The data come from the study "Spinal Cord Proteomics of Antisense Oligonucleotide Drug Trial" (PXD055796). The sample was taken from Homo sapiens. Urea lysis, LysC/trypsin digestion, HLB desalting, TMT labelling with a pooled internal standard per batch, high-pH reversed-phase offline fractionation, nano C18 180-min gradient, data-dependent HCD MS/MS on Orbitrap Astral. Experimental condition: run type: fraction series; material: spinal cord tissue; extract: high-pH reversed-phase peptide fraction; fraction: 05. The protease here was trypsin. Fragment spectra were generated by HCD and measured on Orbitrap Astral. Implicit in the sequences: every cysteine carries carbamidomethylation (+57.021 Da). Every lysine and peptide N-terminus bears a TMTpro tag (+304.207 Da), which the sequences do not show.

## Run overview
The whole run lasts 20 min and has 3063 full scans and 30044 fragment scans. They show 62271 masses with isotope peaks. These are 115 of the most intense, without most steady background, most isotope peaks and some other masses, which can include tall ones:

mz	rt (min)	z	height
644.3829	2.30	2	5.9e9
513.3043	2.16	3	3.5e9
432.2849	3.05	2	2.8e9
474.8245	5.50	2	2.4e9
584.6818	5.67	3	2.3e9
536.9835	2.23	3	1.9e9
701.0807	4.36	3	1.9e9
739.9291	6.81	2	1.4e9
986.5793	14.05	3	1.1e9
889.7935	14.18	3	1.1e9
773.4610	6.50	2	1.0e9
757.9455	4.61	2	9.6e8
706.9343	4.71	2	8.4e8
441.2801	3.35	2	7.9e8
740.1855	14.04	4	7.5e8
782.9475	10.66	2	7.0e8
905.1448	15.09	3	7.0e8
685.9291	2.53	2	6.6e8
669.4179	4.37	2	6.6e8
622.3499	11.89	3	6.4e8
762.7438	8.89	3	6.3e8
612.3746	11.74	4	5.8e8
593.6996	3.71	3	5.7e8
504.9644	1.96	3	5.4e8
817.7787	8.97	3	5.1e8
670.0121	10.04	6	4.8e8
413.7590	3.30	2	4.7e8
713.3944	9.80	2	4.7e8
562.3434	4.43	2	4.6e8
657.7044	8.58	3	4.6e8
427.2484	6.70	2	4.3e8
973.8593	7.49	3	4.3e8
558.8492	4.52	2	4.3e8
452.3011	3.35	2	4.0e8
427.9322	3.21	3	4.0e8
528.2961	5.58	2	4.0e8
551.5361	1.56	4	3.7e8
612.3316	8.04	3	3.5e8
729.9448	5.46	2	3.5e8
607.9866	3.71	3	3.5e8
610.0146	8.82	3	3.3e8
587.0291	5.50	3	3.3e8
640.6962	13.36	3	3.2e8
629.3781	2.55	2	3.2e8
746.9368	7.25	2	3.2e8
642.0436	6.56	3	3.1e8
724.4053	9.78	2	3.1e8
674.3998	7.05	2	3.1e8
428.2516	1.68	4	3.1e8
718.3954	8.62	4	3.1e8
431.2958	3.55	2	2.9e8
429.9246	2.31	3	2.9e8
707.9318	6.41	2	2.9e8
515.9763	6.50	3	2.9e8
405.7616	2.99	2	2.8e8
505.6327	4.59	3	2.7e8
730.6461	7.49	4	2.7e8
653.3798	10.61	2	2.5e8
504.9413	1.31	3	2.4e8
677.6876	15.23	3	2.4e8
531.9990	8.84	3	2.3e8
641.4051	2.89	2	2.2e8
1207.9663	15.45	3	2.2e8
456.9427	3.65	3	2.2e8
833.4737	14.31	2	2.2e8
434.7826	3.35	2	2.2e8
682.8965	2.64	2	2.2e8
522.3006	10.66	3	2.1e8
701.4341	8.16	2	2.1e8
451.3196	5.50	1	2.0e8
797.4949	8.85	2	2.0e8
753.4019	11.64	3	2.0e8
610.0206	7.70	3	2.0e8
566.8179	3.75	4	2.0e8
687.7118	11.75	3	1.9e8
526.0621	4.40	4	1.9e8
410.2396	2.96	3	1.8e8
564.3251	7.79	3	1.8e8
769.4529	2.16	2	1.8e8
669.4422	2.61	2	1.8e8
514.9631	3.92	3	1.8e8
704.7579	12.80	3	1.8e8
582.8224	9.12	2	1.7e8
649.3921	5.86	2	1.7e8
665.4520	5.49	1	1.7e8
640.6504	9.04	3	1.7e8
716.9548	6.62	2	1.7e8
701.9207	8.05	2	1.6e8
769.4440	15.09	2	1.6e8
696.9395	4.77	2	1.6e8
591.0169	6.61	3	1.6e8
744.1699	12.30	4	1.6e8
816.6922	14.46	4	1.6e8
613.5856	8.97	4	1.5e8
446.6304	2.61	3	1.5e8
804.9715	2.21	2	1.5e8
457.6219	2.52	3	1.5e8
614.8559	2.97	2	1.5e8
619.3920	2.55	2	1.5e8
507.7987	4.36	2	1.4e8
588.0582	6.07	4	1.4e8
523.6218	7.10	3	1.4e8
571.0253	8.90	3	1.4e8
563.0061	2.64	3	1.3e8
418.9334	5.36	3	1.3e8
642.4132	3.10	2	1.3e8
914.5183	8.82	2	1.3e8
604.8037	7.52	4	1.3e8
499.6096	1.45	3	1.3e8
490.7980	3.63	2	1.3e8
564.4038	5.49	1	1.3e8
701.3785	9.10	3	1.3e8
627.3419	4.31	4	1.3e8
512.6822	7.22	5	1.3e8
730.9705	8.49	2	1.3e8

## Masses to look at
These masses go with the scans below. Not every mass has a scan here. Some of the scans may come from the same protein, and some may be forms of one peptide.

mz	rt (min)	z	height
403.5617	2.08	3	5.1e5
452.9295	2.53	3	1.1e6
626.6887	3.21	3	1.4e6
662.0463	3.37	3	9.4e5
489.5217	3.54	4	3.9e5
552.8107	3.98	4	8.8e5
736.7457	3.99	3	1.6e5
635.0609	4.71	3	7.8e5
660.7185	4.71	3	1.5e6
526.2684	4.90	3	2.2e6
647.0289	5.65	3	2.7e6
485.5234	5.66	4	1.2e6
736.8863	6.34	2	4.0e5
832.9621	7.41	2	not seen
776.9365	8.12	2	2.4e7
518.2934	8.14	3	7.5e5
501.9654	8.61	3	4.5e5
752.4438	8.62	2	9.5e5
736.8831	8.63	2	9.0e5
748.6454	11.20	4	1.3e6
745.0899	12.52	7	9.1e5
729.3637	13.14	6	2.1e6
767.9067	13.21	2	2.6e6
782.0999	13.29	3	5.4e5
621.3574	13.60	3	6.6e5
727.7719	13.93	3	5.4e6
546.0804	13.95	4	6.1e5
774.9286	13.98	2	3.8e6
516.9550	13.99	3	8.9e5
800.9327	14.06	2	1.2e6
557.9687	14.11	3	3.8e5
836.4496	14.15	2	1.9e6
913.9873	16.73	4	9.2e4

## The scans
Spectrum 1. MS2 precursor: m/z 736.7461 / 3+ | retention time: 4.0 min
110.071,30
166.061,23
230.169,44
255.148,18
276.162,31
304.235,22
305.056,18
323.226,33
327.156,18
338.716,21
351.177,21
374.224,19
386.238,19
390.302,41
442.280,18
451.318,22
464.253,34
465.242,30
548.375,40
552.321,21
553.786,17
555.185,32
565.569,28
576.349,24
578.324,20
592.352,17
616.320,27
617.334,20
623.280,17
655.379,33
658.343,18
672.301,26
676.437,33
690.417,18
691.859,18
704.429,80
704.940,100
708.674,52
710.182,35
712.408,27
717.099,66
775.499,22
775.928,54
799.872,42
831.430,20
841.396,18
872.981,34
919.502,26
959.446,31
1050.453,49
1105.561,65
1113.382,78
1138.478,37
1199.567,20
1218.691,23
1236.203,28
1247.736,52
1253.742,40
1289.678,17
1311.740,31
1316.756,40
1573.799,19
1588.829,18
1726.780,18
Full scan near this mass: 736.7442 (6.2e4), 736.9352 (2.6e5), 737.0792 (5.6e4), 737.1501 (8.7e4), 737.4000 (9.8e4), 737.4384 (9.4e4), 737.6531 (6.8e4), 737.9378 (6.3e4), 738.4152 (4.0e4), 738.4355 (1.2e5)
Best match: CLLNNADLAPHHPK
Probability correct: 0.90
Interpreted peaks: 110.071: imm H, 451.318: y(1), 465.242: b(1), 548.375: y(2), 578.324: b(2), 919.502: b(5), 1105.561: b(7), 1218.691: y(8), 1289.678: b(9)

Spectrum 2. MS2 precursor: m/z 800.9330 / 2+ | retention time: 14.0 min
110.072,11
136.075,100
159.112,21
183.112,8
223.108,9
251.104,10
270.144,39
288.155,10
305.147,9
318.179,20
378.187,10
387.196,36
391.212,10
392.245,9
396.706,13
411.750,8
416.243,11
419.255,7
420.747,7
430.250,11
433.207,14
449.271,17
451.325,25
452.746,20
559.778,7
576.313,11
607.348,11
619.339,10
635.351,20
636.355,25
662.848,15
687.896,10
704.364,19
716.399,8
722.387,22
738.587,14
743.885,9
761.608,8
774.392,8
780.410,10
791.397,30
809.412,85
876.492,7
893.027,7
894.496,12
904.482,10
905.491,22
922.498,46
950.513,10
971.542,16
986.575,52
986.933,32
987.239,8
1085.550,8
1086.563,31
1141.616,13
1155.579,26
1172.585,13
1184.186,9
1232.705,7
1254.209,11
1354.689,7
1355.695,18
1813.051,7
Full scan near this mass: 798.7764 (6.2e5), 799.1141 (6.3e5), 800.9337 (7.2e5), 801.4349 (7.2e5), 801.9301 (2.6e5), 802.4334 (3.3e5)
Best match: SGWSSIYSVTIP
Probability correct: 0.99
Interpreted peaks: 136.075: imm Y, 270.144: int SSI-H2O, 288.155: int SSI, 392.245: b(1), 449.271: b(2), 607.348: a(3), 635.351: b(3), 704.364: b(4)-H2O, 722.387: b(4), 791.397: b(5)-H2O, 809.412: b(5), 894.496: a(6), 904.482: b(6)-H2O, 922.498: b(6), 1085.550: b(7), 1172.585: b(8), 1354.689: b(10)-H2O

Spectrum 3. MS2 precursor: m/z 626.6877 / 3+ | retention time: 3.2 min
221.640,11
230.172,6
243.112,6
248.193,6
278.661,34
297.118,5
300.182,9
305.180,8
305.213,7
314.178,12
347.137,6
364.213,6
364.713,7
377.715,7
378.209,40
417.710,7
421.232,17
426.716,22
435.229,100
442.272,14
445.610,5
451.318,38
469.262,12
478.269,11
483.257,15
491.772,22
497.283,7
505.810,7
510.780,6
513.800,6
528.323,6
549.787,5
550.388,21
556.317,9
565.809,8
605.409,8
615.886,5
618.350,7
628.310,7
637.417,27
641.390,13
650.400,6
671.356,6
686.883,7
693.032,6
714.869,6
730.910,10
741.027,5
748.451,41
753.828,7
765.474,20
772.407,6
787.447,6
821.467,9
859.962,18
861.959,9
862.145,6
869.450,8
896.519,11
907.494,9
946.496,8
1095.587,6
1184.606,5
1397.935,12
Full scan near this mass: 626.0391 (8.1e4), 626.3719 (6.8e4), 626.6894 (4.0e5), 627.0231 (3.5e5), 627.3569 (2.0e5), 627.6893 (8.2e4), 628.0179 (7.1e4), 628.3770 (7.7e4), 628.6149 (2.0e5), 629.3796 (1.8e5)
Best match: HNAQNLMQSVK
Probability correct: 0.99
Interpreted peaks: 221.640: b(1)(2+), 278.661: b(2)(2+), 305.213: tag ion, 314.178: b(3)(2+), 347.137: int MQS, 378.209: b(4)(2+), 426.716: b(5)-NH3(2+), 435.229: b(5)(2+), 442.272: b(1), 451.318: y(1), 483.257: b(6)-NH3(2+), 491.772: b(6)(2+), 528.323: a(2), 550.388: y(2), 556.317: b(2), 637.417: y(3), 748.451: y(4)-NH3, 765.474: y(4), 869.450: b(5), 896.519: y(5)

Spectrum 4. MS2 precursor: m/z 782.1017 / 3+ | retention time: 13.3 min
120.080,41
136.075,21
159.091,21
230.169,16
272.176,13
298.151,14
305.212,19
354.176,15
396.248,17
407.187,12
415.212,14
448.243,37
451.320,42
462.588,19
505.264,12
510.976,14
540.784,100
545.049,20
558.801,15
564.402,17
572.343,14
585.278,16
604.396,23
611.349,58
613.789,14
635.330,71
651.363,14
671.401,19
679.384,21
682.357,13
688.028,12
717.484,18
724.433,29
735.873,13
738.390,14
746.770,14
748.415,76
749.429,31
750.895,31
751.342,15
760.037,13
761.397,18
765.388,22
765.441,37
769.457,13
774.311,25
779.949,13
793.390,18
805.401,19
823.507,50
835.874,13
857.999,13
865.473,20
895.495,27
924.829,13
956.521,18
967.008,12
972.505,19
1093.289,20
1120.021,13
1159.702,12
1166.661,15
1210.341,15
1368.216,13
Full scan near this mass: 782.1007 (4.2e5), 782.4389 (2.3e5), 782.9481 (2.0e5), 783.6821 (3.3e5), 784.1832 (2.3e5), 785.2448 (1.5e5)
Best match: TNDLFNAVGDGIVLCK
Probability correct: 0.90
Interpreted peaks: 120.080: imm F, 305.212: tag ion, 451.320: y(1), 611.349: y(2), 635.330: b(3), 724.433: y(3), 748.415: b(4), 823.507: y(4)

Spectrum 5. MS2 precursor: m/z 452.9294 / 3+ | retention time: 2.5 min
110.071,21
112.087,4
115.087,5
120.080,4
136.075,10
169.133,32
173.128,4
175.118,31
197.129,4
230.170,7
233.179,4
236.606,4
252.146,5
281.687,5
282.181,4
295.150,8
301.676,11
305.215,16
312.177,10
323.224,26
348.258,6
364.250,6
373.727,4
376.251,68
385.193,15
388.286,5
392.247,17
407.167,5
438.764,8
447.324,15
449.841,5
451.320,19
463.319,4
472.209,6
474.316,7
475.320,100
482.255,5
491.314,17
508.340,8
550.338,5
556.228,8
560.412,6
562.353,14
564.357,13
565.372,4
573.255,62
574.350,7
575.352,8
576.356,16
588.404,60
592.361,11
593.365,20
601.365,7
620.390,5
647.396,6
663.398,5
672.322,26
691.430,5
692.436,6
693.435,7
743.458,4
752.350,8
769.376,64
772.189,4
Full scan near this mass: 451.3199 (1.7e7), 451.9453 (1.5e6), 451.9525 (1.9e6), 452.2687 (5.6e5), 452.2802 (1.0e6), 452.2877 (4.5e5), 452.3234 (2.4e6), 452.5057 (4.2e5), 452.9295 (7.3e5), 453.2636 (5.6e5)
Best match: AVLPVTCHR
Probability correct: 0.99
Interpreted peaks: 110.071: imm H, 112.087: imm R-NH3, 169.133: int PV-CO, 175.118: y(1), 197.129: int PV, 236.606: y(3)(2+), 295.150: y(2)-NH3, 305.215: tag ion, 312.177: y(2), 348.258: a(1), 376.251: b(1), 385.193: y(6)(2+), 447.324: a(2), 472.209: y(3), 475.320: b(2), 556.228: y(4)-NH3, 560.412: a(3), 573.255: y(4), 588.404: b(3), 672.322: y(5), 752.350: y(6)-NH3, 769.376: y(6)

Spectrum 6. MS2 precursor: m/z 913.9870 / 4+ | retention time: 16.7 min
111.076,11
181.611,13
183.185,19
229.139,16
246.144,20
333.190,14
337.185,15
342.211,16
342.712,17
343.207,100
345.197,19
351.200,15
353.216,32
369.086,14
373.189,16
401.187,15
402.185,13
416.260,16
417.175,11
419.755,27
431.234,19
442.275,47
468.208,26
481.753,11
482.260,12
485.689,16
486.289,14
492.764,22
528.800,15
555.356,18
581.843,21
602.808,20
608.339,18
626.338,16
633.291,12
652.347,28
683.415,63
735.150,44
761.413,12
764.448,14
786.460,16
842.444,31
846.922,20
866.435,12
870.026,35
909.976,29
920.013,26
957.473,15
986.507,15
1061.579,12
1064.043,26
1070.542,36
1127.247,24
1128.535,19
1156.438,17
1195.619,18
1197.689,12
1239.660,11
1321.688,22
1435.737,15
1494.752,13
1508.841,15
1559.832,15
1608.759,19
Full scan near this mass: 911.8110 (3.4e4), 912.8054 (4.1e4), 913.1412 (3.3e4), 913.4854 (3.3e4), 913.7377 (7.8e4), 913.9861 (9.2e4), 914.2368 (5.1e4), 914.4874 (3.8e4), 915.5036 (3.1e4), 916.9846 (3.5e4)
Best match: HLQPGM[+15.9949]VLTVEPGIYFIDHLLDEALADPAR with an M+2 precursor
Probability correct: 0.55
Next best: HLQP[+15.9949]GMVLTVEPGIYFIDHLLDEALADPAR with an M+2 precursor [0.35]
Positional isomers that this scan does not fully resolve.
Interpreted peaks, taking the likeliest candidate: 342.211: b(3)(2+), 342.712: b(3)(2+) isotope, 343.207: y(3), 401.187: int PGM[+15.9949]V, 442.275: b(1), 492.764: b(6)(2+), 555.356: b(2), 652.347: y(12)-NH3(2+), 683.415: b(3), 842.444: y(8), 957.473: y(9), 986.507: y(17)(2+), 1070.542: y(10), 1435.737: y(13)

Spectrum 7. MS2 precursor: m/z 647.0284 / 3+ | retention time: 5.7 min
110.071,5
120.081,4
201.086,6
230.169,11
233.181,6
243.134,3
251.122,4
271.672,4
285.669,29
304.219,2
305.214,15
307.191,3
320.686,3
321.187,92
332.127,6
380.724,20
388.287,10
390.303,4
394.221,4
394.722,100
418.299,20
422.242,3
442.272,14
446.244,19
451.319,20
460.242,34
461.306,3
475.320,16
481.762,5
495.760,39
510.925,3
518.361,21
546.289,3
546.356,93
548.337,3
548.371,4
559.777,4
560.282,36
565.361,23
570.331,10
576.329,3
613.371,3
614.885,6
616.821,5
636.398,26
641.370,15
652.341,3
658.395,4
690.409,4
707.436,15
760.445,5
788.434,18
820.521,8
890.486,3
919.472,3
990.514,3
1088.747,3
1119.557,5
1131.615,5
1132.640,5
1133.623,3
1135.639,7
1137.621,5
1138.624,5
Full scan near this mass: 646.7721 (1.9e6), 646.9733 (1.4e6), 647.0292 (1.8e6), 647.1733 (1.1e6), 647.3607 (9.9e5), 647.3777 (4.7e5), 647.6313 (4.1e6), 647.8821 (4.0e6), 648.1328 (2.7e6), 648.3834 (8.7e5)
Best match: HQAFMAELAANK
Probability correct: 0.99
Interpreted peaks: 110.071: imm H, 120.081: imm F, 201.086: int AE, 243.134: int EL, 285.669: b(2)(2+), 305.214: tag ion, 321.187: b(3)(2+), 332.127: int MAE, 394.722: b(4)(2+), 442.272: b(1), 451.319: y(1), 460.242: b(5)(2+), 495.760: b(6)(2+), 548.337: y(2)-NH3, 560.282: b(7)(2+), 565.361: y(2), 570.331: b(2), 576.329: y(8)(2+), 613.371: a(3), 616.821: b(8)(2+), 636.398: y(3), 641.370: b(3), 652.341: b(9)(2+), 690.409: y(4)-NH3, 707.436: y(4), 760.445: a(4), 788.434: b(4), 820.521: y(5), 919.472: b(5), 990.514: b(6), 1119.557: b(7), 1133.623: y(8)-H2O

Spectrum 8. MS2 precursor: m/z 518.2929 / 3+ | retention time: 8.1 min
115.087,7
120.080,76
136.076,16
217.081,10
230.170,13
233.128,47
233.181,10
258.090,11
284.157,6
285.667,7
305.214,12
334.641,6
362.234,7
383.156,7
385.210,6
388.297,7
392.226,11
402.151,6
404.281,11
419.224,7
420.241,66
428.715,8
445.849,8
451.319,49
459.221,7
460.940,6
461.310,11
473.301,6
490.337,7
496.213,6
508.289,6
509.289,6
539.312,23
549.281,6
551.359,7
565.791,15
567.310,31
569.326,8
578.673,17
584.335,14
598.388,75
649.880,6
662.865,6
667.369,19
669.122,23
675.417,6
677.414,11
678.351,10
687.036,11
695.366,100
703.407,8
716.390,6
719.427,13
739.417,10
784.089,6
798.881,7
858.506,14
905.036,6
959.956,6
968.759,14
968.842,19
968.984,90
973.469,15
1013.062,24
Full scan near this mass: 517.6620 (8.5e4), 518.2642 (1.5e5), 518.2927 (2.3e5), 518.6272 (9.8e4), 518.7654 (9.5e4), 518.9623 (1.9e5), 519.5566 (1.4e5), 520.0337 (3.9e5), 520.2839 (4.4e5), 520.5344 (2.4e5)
Best match: DFQPYFK
Probability correct: 0.95
Interpreted peaks: 120.080: imm F, 136.076: imm Y, 305.214: tag ion, 420.241: b(1), 451.319: y(1), 539.312: a(2), 567.310: b(2), 598.388: y(2), 667.369: a(3), 695.366: b(3), 858.506: y(4)

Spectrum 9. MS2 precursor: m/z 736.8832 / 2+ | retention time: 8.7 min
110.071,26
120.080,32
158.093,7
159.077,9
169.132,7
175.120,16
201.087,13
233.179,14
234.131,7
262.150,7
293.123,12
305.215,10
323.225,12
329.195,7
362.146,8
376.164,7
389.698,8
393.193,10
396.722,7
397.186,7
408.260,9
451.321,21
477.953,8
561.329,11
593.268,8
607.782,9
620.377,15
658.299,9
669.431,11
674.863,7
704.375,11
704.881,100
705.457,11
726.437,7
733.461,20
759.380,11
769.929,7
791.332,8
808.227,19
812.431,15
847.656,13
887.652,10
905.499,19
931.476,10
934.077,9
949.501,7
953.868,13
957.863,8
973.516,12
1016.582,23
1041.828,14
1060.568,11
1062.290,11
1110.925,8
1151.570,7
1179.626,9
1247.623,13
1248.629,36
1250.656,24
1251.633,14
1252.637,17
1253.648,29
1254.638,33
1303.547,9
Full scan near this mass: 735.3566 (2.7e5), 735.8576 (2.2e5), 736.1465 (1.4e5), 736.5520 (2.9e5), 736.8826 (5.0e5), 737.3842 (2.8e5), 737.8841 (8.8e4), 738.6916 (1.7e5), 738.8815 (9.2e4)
Best match: MALLM[+15.9949]AEMSR
Probability correct: 0.90
Interpreted peaks: 158.093: y(1)-NH3, 175.120: y(1), 262.150: y(2), 305.215: tag ion, 362.146: y(6)-NH3(2+), 376.164: y(3)-NH3, 393.193: y(3), 408.260: a(1), 593.268: y(5), 620.377: b(3), 704.881: parent-CH4SO(2+), 733.461: b(4), 973.516: y(9)-CH4SO, 1016.582: b(7)-CH4SO

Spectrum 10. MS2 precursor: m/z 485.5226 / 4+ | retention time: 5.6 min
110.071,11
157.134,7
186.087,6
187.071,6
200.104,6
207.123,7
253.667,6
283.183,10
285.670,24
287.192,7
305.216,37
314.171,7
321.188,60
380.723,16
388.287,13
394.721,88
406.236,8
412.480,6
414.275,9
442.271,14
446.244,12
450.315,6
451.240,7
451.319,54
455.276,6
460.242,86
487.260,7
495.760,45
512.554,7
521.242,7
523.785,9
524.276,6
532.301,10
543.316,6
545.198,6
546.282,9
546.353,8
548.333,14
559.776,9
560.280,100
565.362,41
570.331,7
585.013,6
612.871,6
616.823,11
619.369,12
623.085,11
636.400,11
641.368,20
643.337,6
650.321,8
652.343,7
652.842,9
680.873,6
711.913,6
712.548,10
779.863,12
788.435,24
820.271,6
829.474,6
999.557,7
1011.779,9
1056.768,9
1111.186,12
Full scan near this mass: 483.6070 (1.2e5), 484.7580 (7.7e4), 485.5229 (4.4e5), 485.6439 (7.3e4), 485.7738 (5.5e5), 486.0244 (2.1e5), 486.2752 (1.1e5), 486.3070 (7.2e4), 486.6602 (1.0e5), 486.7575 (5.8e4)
The same neutral mass as scan 7, in a different charge state and at about the same time. Recurring here: that scan's b(5)(2+), b(6)(2+), b(7)(2+), b(8)(2+), b(9)(2+), y(1), y(2) and y(3).
Best match: HQAFMAELAANK
Probability correct: 0.99
Interpreted peaks: 110.071: imm H, 186.087: int AN, 200.104: int QA, 283.183: y(2)(2+), 285.670: b(2)(2+), 305.216: tag ion, 314.171: int AEL, 321.188: b(3)(2+), 394.721: b(4)(2+), 414.275: a(1), 442.271: b(1), 451.240: b(5)-H2O(2+), 451.319: y(1), 460.242: b(5)(2+), 495.760: b(6)(2+), 548.333: y(2)-NH3, 560.280: b(7)(2+), 565.362: y(2), 570.331: b(2), 616.823: b(8)(2+), 619.369: y(3)-NH3, 636.400: y(3), 641.368: b(3), 643.337: b(9)-H2O(2+), 652.343: b(9)(2+), 652.842: b(9)(2+) isotope, 788.435: b(4)

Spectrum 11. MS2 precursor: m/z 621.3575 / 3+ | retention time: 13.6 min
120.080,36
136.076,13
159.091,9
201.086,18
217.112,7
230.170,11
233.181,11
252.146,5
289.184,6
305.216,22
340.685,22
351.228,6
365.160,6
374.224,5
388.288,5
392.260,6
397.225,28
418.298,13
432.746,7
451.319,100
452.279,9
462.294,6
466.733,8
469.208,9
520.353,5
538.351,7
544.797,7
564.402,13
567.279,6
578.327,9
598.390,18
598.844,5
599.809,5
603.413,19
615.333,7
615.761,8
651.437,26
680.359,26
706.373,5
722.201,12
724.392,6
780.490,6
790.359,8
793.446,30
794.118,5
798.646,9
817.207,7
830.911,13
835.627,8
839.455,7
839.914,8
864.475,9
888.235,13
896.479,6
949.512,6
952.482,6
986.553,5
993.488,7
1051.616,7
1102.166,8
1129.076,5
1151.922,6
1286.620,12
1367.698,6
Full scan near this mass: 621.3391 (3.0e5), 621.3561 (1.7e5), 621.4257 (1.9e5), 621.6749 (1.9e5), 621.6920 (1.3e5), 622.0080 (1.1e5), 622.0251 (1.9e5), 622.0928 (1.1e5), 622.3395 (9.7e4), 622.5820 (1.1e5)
Best match: DM[+15.9949]LLAEAFSLK
Probability correct: 0.99
Interpreted peaks: 120.080: imm F, 305.216: tag ion, 451.319: y(1), 564.402: y(2), 567.279: b(2), 651.437: y(3), 680.359: b(3), 780.490: y(4)-H2O, 793.446: b(4), 864.475: b(5), 1051.616: y(7)-H2O

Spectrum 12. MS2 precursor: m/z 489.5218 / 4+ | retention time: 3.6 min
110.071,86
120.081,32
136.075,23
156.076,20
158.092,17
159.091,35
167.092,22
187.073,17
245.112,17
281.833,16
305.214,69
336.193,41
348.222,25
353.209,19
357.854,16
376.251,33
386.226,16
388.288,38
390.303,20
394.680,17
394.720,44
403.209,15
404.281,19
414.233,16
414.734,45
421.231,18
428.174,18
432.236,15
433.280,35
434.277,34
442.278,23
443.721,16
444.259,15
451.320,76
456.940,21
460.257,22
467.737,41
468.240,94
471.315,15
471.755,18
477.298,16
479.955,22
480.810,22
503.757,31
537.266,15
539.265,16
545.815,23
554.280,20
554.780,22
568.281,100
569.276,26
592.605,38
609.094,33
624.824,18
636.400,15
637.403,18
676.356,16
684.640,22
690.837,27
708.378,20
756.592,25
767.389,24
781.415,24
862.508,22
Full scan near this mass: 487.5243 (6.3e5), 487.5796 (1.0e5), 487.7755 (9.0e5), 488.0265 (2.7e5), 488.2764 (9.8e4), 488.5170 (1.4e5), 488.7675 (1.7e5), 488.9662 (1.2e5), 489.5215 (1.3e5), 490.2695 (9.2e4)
Compared with scan 7, the neutral mass is about 15.99 Da heavier. Recurring here: that scan's b(1), b(4)(2+), y(1) and y(3). Shifted by that mass, divided by the ion's charge: scan 7's b(5)(2+) to 468.240, b(6)(2+) to 503.757, b(7)(2+) to 568.281, b(8)(2+) to 624.824.
Best match: HQAFM[+15.9949]AELAANK
Probability correct: 0.99
Interpreted peaks: 110.071: imm H, 120.081: imm F, 305.214: tag ion, 394.720: b(4)(2+), 442.278: b(1), 451.320: y(1), 468.240: b(5)(2+), 503.757: b(6)(2+), 568.281: b(7)(2+), 624.824: b(8)(2+), 636.400: y(3)

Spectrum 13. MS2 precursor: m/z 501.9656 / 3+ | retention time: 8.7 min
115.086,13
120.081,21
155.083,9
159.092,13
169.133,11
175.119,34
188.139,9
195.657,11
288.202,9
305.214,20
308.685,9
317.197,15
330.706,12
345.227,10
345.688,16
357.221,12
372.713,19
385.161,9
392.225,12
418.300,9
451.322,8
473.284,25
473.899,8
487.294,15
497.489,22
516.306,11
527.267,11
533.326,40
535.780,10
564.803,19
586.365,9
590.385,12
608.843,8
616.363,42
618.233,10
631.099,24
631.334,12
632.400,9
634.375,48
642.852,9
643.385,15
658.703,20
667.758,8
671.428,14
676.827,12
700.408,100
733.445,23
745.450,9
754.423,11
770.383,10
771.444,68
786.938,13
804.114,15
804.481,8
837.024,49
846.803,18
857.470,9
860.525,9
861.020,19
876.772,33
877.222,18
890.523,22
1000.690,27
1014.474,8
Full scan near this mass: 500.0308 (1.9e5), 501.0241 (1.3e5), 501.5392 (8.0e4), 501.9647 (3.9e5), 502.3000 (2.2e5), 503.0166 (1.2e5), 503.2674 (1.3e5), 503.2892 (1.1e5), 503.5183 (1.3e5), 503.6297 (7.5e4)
Best match: LDTVAGGLQGLR
Probability correct: 0.99
Interpreted peaks: 175.119: y(1), 288.202: y(2), 305.214: tag ion, 345.227: y(3), 418.300: b(1), 473.284: y(4), 533.326: b(2), 586.365: y(5), 616.363: b(3)-H2O, 634.375: b(3), 643.385: y(6), 700.408: y(7), 733.445: b(4), 754.423: y(8)-NH3, 771.444: y(8), 804.481: b(5)

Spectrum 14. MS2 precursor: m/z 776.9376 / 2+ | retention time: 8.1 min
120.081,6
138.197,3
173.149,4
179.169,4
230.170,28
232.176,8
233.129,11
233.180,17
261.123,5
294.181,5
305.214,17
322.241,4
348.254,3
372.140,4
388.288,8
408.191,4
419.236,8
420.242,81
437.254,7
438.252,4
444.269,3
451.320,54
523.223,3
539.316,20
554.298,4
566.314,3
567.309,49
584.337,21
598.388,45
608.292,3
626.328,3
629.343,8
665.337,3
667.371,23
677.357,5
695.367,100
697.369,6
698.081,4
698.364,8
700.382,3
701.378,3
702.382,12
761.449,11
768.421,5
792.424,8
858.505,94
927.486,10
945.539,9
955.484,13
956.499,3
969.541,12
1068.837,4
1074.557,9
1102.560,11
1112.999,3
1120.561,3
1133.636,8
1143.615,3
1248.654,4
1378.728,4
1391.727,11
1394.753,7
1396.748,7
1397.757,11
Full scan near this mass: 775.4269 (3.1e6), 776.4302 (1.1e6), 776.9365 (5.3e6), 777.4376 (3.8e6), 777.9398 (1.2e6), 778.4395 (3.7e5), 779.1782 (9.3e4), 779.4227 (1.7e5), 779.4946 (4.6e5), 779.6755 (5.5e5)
The same neutral mass as scan 8, at another charge and at about the same time. Recurring here: scan 8's b(1), b(2), b(3), y(1), y(2) and y(4).
Best match: DFQPYFK
Probability correct: 0.99
Interpreted peaks: 120.081: imm F, 233.129: int PY-CO, 261.123: int PY, 305.214: tag ion, 408.191: int PYF, 420.242: b(1), 451.320: y(1), 539.316: a(2), 567.309: b(2), 598.388: y(2), 667.371: a(3), 677.357: b(3)-H2O, 695.367: b(3), 761.449: y(3), 768.421: parent-NH3(2+), 792.424: b(4), 858.505: y(4), 927.486: a(5), 955.484: b(5), 969.541: y(5)-NH3, 1074.557: a(6), 1102.560: b(6), 1133.636: y(6)

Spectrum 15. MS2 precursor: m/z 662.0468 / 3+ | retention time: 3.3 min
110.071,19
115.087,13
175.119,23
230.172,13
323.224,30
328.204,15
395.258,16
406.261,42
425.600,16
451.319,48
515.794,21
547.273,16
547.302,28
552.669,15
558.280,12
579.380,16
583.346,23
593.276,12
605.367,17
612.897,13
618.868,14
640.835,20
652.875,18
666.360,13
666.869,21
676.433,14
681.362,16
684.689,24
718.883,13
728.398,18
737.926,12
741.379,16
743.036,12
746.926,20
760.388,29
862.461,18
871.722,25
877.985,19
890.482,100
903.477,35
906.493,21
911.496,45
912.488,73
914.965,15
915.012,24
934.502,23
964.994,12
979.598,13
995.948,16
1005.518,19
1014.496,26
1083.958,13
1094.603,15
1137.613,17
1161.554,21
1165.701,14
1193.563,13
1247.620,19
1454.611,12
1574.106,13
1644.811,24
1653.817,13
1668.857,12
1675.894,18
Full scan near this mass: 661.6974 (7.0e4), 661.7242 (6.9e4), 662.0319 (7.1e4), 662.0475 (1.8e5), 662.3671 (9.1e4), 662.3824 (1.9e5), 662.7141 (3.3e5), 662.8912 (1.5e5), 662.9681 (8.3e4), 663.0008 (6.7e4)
Best match: KNQDAAQQFLGR
Probability correct: 0.99
Interpreted peaks: 175.119: y(1), 328.204: y(3)-NH3, 558.280: y(10)-H2O(2+), 583.346: b(5)(2+), 618.868: b(6)(2+), 737.926: b(8)-H2O(2+), 746.926: b(8)(2+), 890.482: y(8), 1005.518: y(9), 1165.701: b(5), 1247.620: y(11)

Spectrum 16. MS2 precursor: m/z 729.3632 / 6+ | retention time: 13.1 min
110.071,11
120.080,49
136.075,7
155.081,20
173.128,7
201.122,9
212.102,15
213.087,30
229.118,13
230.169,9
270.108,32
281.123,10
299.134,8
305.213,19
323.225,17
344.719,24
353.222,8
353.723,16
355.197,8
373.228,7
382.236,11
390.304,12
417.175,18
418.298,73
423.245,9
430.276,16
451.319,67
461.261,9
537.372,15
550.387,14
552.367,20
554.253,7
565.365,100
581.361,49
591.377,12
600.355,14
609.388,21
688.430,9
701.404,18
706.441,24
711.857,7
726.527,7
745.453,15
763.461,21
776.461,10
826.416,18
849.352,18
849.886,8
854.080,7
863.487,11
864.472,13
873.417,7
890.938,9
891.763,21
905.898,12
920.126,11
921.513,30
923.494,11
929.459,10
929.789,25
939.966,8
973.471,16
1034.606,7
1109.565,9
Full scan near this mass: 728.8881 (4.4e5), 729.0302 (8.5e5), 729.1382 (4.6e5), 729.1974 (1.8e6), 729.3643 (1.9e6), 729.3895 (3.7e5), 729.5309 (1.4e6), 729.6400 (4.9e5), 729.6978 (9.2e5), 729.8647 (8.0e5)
Best match: none found

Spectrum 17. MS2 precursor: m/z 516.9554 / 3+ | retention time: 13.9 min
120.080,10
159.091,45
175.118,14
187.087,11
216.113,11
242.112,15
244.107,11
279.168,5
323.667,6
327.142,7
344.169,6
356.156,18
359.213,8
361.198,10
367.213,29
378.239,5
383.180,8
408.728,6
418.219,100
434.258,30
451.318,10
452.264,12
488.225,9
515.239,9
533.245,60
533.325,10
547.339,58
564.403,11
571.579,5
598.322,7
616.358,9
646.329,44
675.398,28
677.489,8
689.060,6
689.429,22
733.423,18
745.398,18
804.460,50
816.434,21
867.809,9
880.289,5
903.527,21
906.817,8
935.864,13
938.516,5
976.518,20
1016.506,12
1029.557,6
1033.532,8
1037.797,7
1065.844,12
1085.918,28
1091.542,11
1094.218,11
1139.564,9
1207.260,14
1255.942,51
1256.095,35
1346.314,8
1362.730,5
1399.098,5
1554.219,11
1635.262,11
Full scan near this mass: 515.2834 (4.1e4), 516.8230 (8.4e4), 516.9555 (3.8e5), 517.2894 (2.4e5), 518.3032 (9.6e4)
Best match: ELWAVLN[+0.9840]GWR
Probability correct: 0.99
Interpreted peaks: 159.091: imm W, 175.118: y(1), 216.113: int GW-CO, 244.107: int GW, 323.667: y(5)(2+), 344.169: y(2)-NH3, 361.198: y(2), 418.219: y(3), 434.258: b(1), 515.239: y(4)-H2O, 533.245: y(4), 547.339: b(2), 646.329: y(5), 733.423: b(3), 745.398: y(6), 804.460: b(4), 816.434: y(7), 903.527: b(5)

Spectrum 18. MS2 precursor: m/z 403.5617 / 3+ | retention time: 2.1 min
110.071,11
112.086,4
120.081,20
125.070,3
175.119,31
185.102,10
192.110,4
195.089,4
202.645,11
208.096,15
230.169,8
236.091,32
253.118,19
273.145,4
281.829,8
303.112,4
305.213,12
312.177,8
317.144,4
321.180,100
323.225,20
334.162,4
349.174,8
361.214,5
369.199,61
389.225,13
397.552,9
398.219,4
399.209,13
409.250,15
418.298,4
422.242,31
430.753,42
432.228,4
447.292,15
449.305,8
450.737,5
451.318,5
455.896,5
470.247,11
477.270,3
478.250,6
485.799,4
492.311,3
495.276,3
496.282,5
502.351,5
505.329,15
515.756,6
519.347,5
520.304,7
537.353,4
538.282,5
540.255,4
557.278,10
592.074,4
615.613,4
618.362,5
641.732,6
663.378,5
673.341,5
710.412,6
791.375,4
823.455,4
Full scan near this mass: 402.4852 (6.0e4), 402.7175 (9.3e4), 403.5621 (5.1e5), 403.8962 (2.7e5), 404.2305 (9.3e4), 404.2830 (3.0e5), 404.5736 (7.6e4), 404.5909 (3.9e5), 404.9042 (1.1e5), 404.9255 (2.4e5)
Best match: ISFSASHR
Probability correct: 0.99
Interpreted peaks: 110.071: imm H, 112.086: imm R-NH3, 120.081: imm F, 175.119: y(1), 305.213: tag ion, 312.177: y(2), 399.209: y(3), 418.298: b(1), 470.247: y(4), 505.329: b(2), 540.255: y(5)-NH3, 557.278: y(5), 791.375: y(7)

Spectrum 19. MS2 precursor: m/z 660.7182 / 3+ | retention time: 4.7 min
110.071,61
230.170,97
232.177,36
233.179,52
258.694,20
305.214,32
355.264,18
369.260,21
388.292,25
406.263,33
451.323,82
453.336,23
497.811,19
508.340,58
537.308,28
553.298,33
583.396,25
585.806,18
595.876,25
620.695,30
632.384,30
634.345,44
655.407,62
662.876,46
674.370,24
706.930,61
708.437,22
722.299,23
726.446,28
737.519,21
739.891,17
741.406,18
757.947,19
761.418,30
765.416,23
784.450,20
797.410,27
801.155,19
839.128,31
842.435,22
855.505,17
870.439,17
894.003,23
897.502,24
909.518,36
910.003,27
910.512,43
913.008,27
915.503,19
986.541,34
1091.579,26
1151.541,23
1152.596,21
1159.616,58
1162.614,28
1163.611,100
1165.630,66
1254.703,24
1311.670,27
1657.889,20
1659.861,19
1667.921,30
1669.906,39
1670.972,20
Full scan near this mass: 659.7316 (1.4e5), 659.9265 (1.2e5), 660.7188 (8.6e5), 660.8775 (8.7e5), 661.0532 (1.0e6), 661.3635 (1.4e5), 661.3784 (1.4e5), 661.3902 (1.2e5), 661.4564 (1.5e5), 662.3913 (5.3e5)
Best match: KQEMEAFGK
Probability correct: 0.99
Interpreted peaks: 305.214: tag ion, 369.260: b(1)(2+), 451.323: y(1), 497.811: b(3)(2+), 508.340: y(2), 655.407: y(3), 708.437: y(4)-H2O, 726.446: y(4), 737.519: b(1), 765.416: b(8)(2+), 855.505: y(5), 986.541: y(6), 1254.703: b(5)

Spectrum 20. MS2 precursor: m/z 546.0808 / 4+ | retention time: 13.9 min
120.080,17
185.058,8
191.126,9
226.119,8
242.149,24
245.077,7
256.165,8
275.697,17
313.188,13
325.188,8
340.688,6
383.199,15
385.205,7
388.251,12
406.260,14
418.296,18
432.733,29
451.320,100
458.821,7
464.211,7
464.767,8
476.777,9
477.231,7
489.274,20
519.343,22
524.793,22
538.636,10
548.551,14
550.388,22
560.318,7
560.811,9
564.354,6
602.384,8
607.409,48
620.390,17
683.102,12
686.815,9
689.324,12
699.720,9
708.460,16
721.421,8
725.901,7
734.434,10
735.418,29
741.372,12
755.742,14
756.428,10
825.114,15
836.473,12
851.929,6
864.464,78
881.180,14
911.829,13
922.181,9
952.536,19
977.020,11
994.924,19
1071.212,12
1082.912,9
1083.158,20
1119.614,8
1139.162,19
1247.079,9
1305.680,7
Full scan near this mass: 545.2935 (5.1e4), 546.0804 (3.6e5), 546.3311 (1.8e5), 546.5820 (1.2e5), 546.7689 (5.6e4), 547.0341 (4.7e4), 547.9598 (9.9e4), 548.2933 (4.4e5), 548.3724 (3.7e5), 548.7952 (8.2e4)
Best match: TLTDELAALQITGVK
Probability correct: 0.99
Interpreted peaks: 256.165: int LAA, 275.697: y(2)(2+), 313.188: int ALQ, 385.205: int ELAA, 406.260: b(1), 451.320: y(1), 519.343: b(2), 550.388: y(2), 602.384: b(3)-H2O, 607.409: y(3), 620.390: b(3), 708.460: y(4), 735.418: b(4), 836.473: a(5), 864.464: b(5), 1119.614: b(8)

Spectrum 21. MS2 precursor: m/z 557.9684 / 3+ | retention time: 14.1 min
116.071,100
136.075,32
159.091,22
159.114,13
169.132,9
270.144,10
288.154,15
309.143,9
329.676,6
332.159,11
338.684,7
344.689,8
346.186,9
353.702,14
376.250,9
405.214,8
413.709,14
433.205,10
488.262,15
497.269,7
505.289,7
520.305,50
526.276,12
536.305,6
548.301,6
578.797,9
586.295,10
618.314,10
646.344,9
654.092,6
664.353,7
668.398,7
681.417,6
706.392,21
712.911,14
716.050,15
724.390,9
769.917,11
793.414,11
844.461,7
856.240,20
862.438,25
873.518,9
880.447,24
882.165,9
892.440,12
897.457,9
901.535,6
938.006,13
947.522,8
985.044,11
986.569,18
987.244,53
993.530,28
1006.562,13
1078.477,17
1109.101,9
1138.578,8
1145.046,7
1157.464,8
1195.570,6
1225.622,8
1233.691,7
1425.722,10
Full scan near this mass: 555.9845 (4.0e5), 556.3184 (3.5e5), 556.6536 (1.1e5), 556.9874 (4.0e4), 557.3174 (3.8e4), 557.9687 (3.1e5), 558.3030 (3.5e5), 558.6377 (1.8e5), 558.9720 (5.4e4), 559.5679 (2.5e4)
Compared with scan 2, this peptide measures about 71.03 Da heavier. Shifted by that mass: that scan's b(2) to 520.305 (b(3) here), b(4) to 793.414 (b(5) here), b(5) to 880.447 (b(6) here), b(6) to 993.530 (b(7) here).
Best match: ASGWSSIYSVTIP
Probability correct: 0.99
Interpreted peaks: 116.071: y(1), 136.075: imm Y, 159.091: imm W, 270.144: int SSI-H2O, 288.154: int SSI, 376.250: b(1), 520.305: b(3), 793.414: b(5), 862.438: b(6)-H2O, 880.447: b(6), 993.530: b(7), 1138.578: b(8)-H2O, 1225.622: b(9)-H2O, 1425.722: b(11)-H2O

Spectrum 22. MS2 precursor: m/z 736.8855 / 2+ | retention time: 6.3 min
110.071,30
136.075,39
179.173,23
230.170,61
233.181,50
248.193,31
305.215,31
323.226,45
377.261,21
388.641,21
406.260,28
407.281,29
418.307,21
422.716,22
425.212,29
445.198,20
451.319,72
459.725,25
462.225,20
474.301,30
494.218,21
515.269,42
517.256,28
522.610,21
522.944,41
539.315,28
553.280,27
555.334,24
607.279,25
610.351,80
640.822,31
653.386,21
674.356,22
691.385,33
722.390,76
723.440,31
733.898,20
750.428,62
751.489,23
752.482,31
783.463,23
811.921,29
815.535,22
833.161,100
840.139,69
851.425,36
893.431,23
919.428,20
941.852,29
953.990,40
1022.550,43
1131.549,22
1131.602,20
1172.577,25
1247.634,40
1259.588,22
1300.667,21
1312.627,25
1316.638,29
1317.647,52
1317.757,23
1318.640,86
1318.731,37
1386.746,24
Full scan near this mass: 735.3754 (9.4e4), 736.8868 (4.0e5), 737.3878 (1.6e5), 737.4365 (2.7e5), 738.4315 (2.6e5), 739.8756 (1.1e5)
Best match: NWCAYVVTR
Probability correct: 0.60
Interpreted peaks: 136.075: imm Y, 305.215: tag ion, 474.301: y(4), 691.385: y(6)-NH3

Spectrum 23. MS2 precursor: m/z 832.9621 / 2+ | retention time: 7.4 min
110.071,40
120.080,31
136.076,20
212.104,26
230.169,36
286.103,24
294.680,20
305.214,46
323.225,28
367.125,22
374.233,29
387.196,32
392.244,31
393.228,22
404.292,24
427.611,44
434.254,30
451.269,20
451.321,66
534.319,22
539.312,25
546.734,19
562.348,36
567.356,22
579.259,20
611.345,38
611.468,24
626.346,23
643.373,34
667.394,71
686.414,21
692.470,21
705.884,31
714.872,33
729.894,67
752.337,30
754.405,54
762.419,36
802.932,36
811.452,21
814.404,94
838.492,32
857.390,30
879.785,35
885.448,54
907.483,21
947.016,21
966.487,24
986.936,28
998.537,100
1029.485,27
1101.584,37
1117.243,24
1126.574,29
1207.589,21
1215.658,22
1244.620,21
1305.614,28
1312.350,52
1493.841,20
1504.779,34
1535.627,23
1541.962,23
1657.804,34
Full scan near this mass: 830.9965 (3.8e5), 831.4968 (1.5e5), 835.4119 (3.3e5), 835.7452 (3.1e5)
Best match: SFSQMISEK
Probability correct: 0.99
Interpreted peaks: 120.080: imm F, 305.214: tag ion, 392.244: b(1), 451.321: y(1), 539.312: b(2), 562.348: y(2)-H2O, 626.346: b(3), 667.394: y(3), 754.405: b(4), 885.448: b(5), 998.537: b(6)

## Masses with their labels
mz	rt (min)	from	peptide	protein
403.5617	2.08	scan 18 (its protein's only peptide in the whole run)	ISFSASHR	PTS (rests on one peptide)
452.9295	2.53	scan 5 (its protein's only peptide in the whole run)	AVLPVTCHR	DOCK7 (rests on one peptide)
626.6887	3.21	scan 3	HNAQNLMQSVK	VCL
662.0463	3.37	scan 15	KNQDAAQQFLGR	SPTBN2
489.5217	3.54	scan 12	HQAFM[+15.9949]AELAANK	SPTBN2
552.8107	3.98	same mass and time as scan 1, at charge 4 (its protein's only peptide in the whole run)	CLLNNADLAPHHPK	PTPRS (rests on one peptide)
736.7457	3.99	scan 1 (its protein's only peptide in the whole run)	CLLNNADLAPHHPK	PTPRS (rests on one peptide)
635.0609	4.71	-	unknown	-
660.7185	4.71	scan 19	KQEMEAFGK	SPTBN2
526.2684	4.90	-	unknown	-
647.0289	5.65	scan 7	HQAFMAELAANK	SPTBN2
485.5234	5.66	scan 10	HQAFMAELAANK	SPTBN2
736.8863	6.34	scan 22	NWCAYVVTR (uncertain)	EMILIN1, if the peptide is right
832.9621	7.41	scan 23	SFSQMISEK	MYO9B
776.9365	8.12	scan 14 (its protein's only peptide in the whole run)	DFQPYFK	PRXL2A (rests on one peptide)
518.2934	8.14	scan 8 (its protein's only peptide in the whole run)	DFQPYFK	PRXL2A (rests on one peptide)
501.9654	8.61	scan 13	LDTVAGGLQGLR	EMILIN1
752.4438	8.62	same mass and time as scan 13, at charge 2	LDTVAGGLQGLR	EMILIN1
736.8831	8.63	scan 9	MALLM[+15.9949]AEMSR	VCL
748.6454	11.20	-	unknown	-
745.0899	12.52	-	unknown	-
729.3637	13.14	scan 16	unknown	-
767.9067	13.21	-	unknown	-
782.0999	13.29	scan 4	TNDLFNAVGDGIVLCK	LCP1
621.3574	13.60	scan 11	DM[+15.9949]LLAEAFSLK	MYO18A
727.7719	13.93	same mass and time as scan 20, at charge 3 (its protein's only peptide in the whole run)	TLTDELAALQITGVK	HSD17B11 (rests on one peptide)
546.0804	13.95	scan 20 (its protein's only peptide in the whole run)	TLTDELAALQITGVK	HSD17B11 (rests on one peptide)
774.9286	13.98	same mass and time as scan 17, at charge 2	ELWAVLN[+0.9840]GWR	SRI
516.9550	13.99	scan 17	ELWAVLN[+0.9840]GWR	SRI
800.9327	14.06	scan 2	SGWSSIYSVTIP	SEPTIN8
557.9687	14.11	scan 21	ASGWSSIYSVTIP	SEPTIN8
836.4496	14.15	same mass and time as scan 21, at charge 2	ASGWSSIYSVTIP	SEPTIN8
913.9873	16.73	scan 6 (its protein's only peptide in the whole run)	HLQPGM[+15.9949]VLTVEPGIYFIDHLLDEALADPAR with an M+2 precursor (site uncertain)	PEPD (rests on one peptide)

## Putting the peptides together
- Scans 2 and 21: 2 peptides of Isoform 4 of Septin-8 (SEPTIN8, Q92599-4). These scans cover residues 430-442 of its 442 residues.
- Scans 3 and 9: 2 peptides of Vinculin (VCL, P18206). These scans cover residues 994-1003 and 1093-1103 of its 1134 residues.
- Scans 7, 10, 12, 15 and 19: 3 peptides of Spectrin beta chain, non-erythrocytic 2 (SPTBN2, O15020). These scans cover residues 1262-1273, 1319-1330 and 2228-2236 of its 2390 residues.